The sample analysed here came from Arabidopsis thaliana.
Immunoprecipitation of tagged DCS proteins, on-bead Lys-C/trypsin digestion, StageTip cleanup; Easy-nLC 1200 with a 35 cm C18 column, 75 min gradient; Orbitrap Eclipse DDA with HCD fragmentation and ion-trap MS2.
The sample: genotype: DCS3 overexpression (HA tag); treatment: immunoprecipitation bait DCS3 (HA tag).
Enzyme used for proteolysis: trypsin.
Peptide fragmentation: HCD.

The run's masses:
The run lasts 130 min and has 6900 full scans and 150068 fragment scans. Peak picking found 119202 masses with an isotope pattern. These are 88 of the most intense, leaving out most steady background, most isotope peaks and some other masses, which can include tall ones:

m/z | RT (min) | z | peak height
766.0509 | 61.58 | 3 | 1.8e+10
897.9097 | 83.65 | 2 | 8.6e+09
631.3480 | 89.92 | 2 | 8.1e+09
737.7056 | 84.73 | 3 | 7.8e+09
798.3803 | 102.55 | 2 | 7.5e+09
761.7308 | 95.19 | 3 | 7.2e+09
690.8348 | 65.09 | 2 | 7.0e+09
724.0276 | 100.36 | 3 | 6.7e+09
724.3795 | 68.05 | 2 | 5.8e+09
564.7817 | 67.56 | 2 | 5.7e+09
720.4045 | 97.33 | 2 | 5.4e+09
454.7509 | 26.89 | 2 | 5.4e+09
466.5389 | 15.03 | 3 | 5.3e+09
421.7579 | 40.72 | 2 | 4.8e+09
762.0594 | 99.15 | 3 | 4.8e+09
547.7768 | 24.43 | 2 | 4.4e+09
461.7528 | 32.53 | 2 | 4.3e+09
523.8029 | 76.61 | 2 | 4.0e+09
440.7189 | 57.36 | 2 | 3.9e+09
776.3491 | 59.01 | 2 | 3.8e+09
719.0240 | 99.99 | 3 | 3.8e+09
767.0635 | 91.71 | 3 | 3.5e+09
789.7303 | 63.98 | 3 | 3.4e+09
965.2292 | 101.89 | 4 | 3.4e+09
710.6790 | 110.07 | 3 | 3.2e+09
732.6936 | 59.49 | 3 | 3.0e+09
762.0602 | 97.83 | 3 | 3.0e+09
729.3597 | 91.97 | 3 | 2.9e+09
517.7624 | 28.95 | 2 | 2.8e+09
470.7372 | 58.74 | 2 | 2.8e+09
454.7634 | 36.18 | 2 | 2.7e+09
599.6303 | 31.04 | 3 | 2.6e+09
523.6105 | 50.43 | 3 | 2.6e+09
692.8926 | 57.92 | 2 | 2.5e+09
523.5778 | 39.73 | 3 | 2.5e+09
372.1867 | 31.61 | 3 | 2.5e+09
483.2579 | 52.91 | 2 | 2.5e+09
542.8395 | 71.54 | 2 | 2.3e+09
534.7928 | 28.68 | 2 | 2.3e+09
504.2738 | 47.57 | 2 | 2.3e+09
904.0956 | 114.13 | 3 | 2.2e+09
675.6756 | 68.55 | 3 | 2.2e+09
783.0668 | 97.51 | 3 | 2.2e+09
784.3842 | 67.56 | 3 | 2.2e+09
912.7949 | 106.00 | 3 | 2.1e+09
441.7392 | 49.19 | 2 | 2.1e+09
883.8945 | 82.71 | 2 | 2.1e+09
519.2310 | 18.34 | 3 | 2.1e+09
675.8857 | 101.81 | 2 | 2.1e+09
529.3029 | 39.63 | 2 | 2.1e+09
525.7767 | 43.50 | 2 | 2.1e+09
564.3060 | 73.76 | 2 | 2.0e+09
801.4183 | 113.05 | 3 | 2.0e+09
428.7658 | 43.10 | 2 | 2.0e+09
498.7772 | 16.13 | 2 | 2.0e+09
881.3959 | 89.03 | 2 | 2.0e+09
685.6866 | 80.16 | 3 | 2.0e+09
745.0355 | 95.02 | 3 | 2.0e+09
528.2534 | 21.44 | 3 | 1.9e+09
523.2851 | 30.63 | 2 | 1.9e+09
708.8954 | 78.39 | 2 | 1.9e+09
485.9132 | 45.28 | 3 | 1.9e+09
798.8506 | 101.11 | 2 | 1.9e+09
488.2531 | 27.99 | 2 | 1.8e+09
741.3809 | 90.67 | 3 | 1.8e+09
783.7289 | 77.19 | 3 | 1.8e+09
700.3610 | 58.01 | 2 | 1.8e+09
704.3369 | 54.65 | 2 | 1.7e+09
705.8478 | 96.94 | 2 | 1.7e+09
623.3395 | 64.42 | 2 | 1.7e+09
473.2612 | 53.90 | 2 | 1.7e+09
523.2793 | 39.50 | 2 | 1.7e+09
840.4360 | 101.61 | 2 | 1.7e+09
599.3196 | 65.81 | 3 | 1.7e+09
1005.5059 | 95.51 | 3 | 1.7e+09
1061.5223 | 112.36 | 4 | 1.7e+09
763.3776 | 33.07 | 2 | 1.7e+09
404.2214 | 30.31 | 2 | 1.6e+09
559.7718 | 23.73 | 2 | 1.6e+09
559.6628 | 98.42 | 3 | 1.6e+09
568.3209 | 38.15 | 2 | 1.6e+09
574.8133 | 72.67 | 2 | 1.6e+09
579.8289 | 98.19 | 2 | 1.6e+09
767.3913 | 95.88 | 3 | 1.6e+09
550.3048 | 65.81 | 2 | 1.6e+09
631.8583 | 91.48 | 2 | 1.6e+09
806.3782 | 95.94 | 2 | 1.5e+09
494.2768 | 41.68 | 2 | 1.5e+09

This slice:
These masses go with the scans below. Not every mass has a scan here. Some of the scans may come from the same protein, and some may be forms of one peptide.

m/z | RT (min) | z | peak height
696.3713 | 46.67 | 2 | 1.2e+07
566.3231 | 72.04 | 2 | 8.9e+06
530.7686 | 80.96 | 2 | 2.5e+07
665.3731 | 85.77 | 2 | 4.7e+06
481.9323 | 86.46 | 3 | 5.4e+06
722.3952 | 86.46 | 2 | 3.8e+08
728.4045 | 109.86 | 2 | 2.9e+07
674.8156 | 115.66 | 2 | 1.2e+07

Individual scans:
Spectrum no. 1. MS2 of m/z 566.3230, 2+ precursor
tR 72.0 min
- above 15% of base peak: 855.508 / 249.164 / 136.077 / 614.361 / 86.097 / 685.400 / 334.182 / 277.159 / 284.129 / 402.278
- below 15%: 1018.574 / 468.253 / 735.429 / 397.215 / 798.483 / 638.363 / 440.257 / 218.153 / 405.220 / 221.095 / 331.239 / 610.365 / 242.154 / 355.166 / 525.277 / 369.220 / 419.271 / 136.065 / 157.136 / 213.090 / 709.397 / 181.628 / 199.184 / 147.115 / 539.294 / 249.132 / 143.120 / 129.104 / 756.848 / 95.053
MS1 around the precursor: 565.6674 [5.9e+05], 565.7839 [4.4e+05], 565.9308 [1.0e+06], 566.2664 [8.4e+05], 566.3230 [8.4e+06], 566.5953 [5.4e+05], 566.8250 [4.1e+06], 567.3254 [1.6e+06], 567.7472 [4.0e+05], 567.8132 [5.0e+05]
Fragment assignments: 147.115 = y1 +K, 218.153 = y2 +A, 331.239 = y3 +L, 402.278 = y4 +A, 614.361 = y6 +PD, 685.400 = y7 +A, 798.483 = y8 +L, 855.508 = y9 +G, 1018.574 = y10 +Y, 277.159 = b2 +LY, 334.182 = b3 +G, 129.104 = y1-18, 249.164 = a2, 213.090 = int. PD, 221.095 = int. YG, 242.154 = int. GLA, 284.129 = int. APD, 355.166 = int. APDA, 397.215 = int. LAPD, 405.220 = int. YGLA, 468.253 = int. PDALA, 86.097 = immonium L/I, 136.077 = immonium Y
Candidate: LYGLAPDALAK
How sure: 99%

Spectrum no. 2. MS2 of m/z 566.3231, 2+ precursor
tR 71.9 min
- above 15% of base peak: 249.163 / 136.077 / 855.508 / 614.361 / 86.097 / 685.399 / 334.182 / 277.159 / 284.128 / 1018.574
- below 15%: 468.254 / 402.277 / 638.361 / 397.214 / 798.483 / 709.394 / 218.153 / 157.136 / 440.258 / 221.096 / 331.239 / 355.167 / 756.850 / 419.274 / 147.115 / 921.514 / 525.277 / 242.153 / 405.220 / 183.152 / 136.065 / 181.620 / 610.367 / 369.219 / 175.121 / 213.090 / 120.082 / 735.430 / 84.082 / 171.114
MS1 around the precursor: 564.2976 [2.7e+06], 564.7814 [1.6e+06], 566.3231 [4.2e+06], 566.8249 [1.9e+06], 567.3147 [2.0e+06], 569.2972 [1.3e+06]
Same precursor as scan 1 and at about the same time. The peaks in common include scan 1's y2, y3, y4, y6, y7, y8, y9 and y10.
Fragment assignments: 147.115 = y1 +K, 218.153 = y2 +A, 331.239 = y3 +L, 402.277 = y4 +A, 614.361 = y6 +PD, 685.399 = y7 +A, 798.483 = y8 +L, 855.508 = y9 +G, 1018.574 = y10 +Y, 277.159 = b2 +LY, 334.182 = b3 +G, 249.163 = a2, 171.114 = int. GL, 213.090 = int. PD, 221.096 = int. YG, 242.153 = int. GLA, 284.128 = int. APD, 355.167 = int. APDA, 397.214 = int. LAPD, 405.220 = int. YGLA, 468.254 = int. PDALA, 84.082 = immonium K-17, 86.097 = immonium L/I, 136.077 = immonium Y
Candidate: LYGLAPDALAK
How sure: 99%

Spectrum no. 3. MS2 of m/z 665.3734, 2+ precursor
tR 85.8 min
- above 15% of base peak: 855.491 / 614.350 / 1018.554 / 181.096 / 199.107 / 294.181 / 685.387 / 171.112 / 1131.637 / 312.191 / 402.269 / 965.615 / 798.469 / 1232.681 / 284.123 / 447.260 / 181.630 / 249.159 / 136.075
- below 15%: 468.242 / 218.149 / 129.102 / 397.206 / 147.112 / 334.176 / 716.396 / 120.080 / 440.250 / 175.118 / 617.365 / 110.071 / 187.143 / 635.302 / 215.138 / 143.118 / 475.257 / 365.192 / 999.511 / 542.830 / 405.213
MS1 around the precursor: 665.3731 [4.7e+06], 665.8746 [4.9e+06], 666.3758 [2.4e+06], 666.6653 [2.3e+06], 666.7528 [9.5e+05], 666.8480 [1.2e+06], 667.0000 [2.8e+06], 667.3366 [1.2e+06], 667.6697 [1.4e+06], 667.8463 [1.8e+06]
Against scan 2, the neutral mass is about 198.10 Da heavier. Recurring here: scan 2's y1, y2, y4, y6, y7, y8, y9 and y10. Shifted by that mass: that scan's b2 to 475.257 (b4 here).
Fragment assignments: 147.112 = y1 +K, 218.149 = y2 +A, 402.269 = y4 +AL, 614.350 = y6 +PD, 685.387 = y7 +A, 798.469 = y8 +L, 855.491 = y9 +G, 1018.554 = y10 +Y, 1131.637 = y11 +L, 1232.681 = y12 +T, 199.107 = b2 +PT, 312.191 = b3 +L, 475.257 = b4 +Y, 716.396 = b7 +GLA, 999.511 = b10 +PDA, 129.102 = y1-18, 181.096 = b2-18, 294.181 = b3-18, 171.112 = a2, 447.260 = a4, 187.143 = int. TL-28, 215.138 = int. TL, 284.123 = int. APD, 334.176 = int. LYG, 397.206 = int. LAPD, 405.213 = int. YGLA, 468.242 = int. PDALA, 136.075 = immonium Y
Candidate: PTLYGLAPDALAK
How sure: 99%

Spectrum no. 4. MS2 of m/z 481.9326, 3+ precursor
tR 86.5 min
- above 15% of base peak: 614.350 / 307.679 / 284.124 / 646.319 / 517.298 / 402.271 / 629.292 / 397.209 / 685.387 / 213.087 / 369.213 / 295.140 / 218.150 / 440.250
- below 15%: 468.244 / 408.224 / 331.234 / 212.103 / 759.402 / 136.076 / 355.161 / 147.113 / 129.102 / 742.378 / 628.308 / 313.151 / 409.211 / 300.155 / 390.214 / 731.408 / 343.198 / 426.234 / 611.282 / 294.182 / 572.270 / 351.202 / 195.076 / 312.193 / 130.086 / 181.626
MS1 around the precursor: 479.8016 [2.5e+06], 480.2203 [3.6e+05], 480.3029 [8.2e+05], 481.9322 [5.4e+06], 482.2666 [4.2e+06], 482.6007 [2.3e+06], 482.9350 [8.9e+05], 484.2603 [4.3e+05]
Relative to scan 3, this peptide measures about 114.04 Da heavier. Shared peaks include that scan's y1, y2, y4, y6 and y7. Shifted by that mass: that scan's b2 to 313.151 (b3 here), b3 to 426.234 (b4 here).
Fragment assignments: 147.113 = y1 +K, 218.150 = y2 +A, 331.234 = y3 +L, 402.271 = y4 +A, 517.298 = y5 +D, 614.350 = y6 +P, 307.679 = y6^2+, 685.387 = y7 +A, 343.198 = y7^2+, 212.103 = b2 +NP, 313.151 = b3 +T, 426.234 = b4 +L, 646.319 = b6 +YG, 759.402 = b7 +L, 129.102 = y1-18, 130.086 = y1-17, 195.076 = b2-17, 295.140 = b3-18, 408.224 = b4-18, 409.211 = b4-17, 572.270 = b5-17, 628.308 = b6-18, 629.292 = b6-17, 742.378 = b7-17, 731.408 = a7, 213.087 = int. PD, 284.124 = int. APD, 294.182 = int. PTL-18, 300.155 = int. DAL, 312.193 = int. PTL, 355.161 = int. APDA, 397.209 = int. LAPD, 468.244 = int. PDALA, 136.076 = immonium Y
Candidate: NPTLYGLAPDALAK
How sure: 99%

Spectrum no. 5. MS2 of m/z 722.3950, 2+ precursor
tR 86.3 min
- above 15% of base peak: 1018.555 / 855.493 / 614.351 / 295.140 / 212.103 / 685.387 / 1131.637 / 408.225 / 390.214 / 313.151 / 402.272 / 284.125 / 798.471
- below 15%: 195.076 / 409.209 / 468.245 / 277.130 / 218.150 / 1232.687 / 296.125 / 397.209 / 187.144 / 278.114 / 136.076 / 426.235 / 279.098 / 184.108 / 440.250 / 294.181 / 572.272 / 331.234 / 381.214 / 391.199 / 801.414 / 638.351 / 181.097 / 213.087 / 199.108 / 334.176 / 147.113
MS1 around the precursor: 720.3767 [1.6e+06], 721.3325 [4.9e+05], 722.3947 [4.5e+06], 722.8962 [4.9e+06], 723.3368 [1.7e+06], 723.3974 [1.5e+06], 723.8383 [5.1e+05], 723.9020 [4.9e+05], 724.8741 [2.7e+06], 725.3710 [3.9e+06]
Same neutral mass as scan 4, in a different charge state and at about the same time. Shared peaks include that scan's b3, b4, y1, y2, y3, y4, y6 and y7.
Fragment assignments: 147.113 = y1 +K, 218.150 = y2 +A, 331.234 = y3 +L, 402.272 = y4 +A, 614.351 = y6 +PD, 685.387 = y7 +A, 798.471 = y8 +L, 855.493 = y9 +G, 1018.555 = y10 +Y, 1131.637 = y11 +L, 1232.687 = y12 +T, 212.103 = b2 +NP, 313.151 = b3 +T, 426.235 = b4 +L, 195.076 = b2-17, 295.140 = b3-18, 296.125 = b3-17, 408.225 = b4-18, 409.209 = b4-17, 572.272 = b5-17, 184.108 = a2, 181.097 = int. PT-18, 199.108 = int. PT, 213.087 = int. PD, 284.125 = int. APD, 334.176 = int. LYG, 397.209 = int. LAPD, 468.245 = int. PDALA, 136.076 = immonium Y
Candidate: NPTLYGLAPDALAK
How sure: 99%

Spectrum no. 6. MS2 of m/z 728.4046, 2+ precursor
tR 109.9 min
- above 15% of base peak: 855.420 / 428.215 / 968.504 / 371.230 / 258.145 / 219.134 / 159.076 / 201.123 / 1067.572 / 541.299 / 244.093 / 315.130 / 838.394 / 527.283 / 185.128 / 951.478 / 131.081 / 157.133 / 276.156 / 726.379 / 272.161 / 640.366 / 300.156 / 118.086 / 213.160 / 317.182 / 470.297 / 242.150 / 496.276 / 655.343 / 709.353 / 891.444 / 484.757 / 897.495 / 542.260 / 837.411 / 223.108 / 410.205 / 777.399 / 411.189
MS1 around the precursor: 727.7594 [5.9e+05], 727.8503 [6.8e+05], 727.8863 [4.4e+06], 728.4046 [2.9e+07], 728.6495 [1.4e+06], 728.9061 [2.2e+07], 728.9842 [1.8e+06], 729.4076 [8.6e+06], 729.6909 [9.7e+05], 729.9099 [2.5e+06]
Fragment assignments: 118.086 = y1 +V, 219.134 = y2 +T, 276.156 = y3 +G, 185.128 = b2 +LA, 300.156 = b3 +D, 428.215 = b4 +Q, 541.299 = b5 +L, 655.343 = b6 +N, 726.379 = b7 +A, 855.420 = b8 +E, 968.504 = b9 +I, 1067.572 = b10 +V, 201.123 = y2-18, 258.145 = y3-18, 371.230 = y4-18, 470.297 = y5-18, 410.205 = b4-18, 411.189 = b4-17, 709.353 = b7-17, 837.411 = b8-18, 838.394 = b8-17, 951.478 = b9-17, 157.133 = a2, 272.161 = a3, 131.081 = int. GT-28, 159.076 = int. GT, 213.160 = int. IV, 242.150 = int. QL, 244.093 = int. DQ, 315.130 = int. ADQ
Candidate: LADQLNAEIVLGTV
How sure: 99%

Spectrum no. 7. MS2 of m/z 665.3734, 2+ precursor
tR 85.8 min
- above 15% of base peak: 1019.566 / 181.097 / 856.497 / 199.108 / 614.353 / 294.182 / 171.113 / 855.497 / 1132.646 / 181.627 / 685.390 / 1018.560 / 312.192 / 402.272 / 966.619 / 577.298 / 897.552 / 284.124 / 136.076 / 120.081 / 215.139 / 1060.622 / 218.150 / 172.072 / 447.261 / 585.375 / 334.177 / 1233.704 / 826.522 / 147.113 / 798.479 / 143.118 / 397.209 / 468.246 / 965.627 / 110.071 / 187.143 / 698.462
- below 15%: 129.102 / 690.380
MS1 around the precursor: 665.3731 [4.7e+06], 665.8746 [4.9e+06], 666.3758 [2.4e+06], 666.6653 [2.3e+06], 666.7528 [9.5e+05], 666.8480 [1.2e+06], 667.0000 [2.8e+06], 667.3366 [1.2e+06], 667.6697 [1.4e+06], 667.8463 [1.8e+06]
Same precursor as scan 3 and at about the same time. Recurring here: that scan's y1, y2, y4, y6, y7, y8, y9 and y10.
Fragment assignments: 147.113 = y1 +K, 218.150 = y2 +A, 402.272 = y4 +AL, 614.353 = y6 +PD, 685.390 = y7 +A, 798.479 = y8 +L, 855.497 = y9 +G, 1018.560 = y10 +Y, 199.108 = b2 +PT, 312.192 = b3 +L, 129.102 = y1-18, 181.097 = b2-18, 294.182 = b3-18, 171.113 = a2, 187.143 = int. TL-28, 215.139 = int. TL, 284.124 = int. APD, 334.177 = int. LYG, 397.209 = int. LAPD, 447.261 = int. LYGL, 468.246 = int. PDALA, 136.076 = immonium Y
Candidate: PTLYGLAPDALAK
How sure: 99%

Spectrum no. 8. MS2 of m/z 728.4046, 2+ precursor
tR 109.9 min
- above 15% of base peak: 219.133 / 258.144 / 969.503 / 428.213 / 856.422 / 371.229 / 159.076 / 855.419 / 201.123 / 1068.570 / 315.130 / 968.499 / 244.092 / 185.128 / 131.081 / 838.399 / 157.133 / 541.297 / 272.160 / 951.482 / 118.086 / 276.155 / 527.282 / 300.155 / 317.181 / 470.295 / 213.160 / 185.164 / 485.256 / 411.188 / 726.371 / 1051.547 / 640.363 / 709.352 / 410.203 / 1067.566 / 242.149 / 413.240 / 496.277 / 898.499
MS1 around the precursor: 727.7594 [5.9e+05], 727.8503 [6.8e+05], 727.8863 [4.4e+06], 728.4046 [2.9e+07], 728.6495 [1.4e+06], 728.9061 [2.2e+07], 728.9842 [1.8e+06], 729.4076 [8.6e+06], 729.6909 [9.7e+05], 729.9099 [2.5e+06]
The same precursor as scan 6 and at about the same time. Recurring here: that scan's b5, b7, b8, b9, b10, y1, y2 and y3.
Fragment assignments: 118.086 = y1 +V, 219.133 = y2 +T, 276.155 = y3 +G, 185.128 = b2 +LA, 300.155 = b3 +D, 428.213 = b4 +Q, 541.297 = b5 +L, 726.371 = b7 +NA, 855.419 = b8 +E, 968.499 = b9 +I, 1067.566 = b10 +V, 201.123 = y2-18, 258.144 = y3-18, 371.229 = y4-18, 470.295 = y5-18, 410.203 = b4-18, 411.188 = b4-17, 709.352 = b7-17, 838.399 = b8-17, 951.482 = b9-17, 157.133 = a2, 272.160 = a3, 131.081 = int. GT-28, 159.076 = int. GT, 185.164 = int. IV-28, 213.160 = int. IV, 242.149 = int. QL, 244.092 = int. DQ, 315.130 = int. ADQ, 413.240 = int. AEIV
Candidate: LADQLNAEIVLGTV
How sure: 99%

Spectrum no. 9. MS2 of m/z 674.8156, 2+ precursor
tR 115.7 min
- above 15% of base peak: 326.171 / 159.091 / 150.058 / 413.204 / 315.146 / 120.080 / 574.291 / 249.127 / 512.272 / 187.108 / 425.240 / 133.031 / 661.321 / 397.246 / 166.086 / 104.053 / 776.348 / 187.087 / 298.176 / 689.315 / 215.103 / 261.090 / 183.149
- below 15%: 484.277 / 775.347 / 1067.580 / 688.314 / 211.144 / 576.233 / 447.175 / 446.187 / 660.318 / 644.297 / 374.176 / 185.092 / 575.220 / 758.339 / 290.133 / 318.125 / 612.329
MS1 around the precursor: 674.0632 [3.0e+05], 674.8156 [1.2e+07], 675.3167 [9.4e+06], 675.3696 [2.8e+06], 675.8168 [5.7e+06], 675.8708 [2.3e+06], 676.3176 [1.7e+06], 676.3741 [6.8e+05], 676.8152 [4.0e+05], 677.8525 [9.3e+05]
Fragment assignments: 150.058 = y1 +M, 249.127 = y2 +V, 574.291 = y5 +PLD, 661.321 = y6 +S, 315.146 = b3 +GAW, 446.187 = b4 +M, 688.314 = b6 +EL, 775.347 = b7 +S, 660.318 = a6, 298.176 = int. LSP, 326.171 = int. PLD, 374.176 = int. MEL, 413.204 = int. SPLD, 425.240 = int. PLDV, 104.053 = immonium M, 159.091 = immonium W
Candidate: GAWMELSPLDVM
How sure: 99%

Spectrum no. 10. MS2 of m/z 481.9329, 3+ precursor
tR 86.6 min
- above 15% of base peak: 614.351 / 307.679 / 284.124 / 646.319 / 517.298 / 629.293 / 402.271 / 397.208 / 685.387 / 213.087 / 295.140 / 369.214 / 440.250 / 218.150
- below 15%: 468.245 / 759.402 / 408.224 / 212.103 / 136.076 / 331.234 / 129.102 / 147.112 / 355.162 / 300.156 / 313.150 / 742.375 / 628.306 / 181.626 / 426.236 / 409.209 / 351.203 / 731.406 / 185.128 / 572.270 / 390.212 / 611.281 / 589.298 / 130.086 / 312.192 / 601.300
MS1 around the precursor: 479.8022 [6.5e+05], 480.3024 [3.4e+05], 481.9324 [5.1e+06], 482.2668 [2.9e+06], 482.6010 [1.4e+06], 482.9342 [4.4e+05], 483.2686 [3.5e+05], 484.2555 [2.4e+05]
The same precursor as scan 4 and at about the same time. Shared peaks include scan 4's y1, y2, y3, y4, y5, y6, y6^2+ and y7.
Fragment assignments: 147.112 = y1 +K, 218.150 = y2 +A, 331.234 = y3 +L, 402.271 = y4 +A, 517.298 = y5 +D, 614.351 = y6 +P, 307.679 = y6^2+, 685.387 = y7 +A, 212.103 = b2 +NP, 313.150 = b3 +T, 426.236 = b4 +L, 589.298 = b5 +Y, 646.319 = b6 +G, 759.402 = b7 +L, 129.102 = y1-18, 130.086 = y1-17, 295.140 = b3-18, 408.224 = b4-18, 409.209 = b4-17, 572.270 = b5-17, 628.306 = b6-18, 629.293 = b6-17, 742.375 = b7-17, 731.406 = a7, 185.128 = int. LA, 213.087 = int. PD, 284.124 = int. APD, 300.156 = int. DAL, 312.192 = int. PTL, 355.162 = int. APDA, 397.208 = int. LAPD, 468.245 = int. PDALA, 136.076 = immonium Y
Candidate: NPTLYGLAPDALAK
How sure: 99%

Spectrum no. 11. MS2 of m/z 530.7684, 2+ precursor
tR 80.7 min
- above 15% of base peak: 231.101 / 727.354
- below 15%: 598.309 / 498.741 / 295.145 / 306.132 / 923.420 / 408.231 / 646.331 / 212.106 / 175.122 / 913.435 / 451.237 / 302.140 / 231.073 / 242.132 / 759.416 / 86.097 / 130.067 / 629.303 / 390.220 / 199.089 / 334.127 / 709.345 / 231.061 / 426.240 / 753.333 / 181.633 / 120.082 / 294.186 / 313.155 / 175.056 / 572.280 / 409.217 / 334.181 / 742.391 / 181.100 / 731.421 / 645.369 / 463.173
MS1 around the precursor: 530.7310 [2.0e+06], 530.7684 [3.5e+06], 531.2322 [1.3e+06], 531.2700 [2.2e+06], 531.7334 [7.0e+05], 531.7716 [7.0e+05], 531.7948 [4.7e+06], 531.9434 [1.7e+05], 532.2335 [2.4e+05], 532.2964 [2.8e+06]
Relative to scan 5, the neutral mass is about 383.25 Da lighter. Recurring here: scan 5's b2, b3 and b4. Shifted by that mass: scan 5's y6 to 231.101 (y2 here), y7 to 302.140 (y3 here).
Fragment assignments: 231.101 = y2 +PD, 302.140 = y3 +A, 212.106 = b2 +NP, 313.155 = b3 +T, 426.240 = b4 +L, 646.331 = b6 +YG, 759.416 = b7 +L, 295.145 = b3-18, 408.231 = b4-18, 409.217 = b4-17, 572.280 = b5-17, 629.303 = b6-17, 742.391 = b7-17, 731.421 = a7, 334.181 = int. LYG, 645.369 = int. PTLYGL, 86.097 = immonium L/I
Candidate: NPTLYGLAPD
How sure: 99%

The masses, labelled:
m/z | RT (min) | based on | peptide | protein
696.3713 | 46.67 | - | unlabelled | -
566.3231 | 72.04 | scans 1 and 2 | LYGLAPDALAK | BRR2A
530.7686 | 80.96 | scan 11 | NPTLYGLAPD | BRR2A
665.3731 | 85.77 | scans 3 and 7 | PTLYGLAPDALAK | BRR2A
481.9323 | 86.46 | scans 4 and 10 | NPTLYGLAPDALAK | BRR2A
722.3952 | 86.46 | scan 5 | NPTLYGLAPDALAK | BRR2A
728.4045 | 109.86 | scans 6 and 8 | LADQLNAEIVLGTV | BRR2A
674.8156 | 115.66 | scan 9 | GAWMELSPLDVM | BRR2A

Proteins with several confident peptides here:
- Scans 1, 2, 3, 4, 5, 6, 7, 8, 9, 10 and 11: 6 peptides of DExH-box ATP-dependent RNA helicase DExH12 (BRR2A, Q9SYP1). These scans cover residues 863-874, 921-934 and 956-969 of its 2171 residues.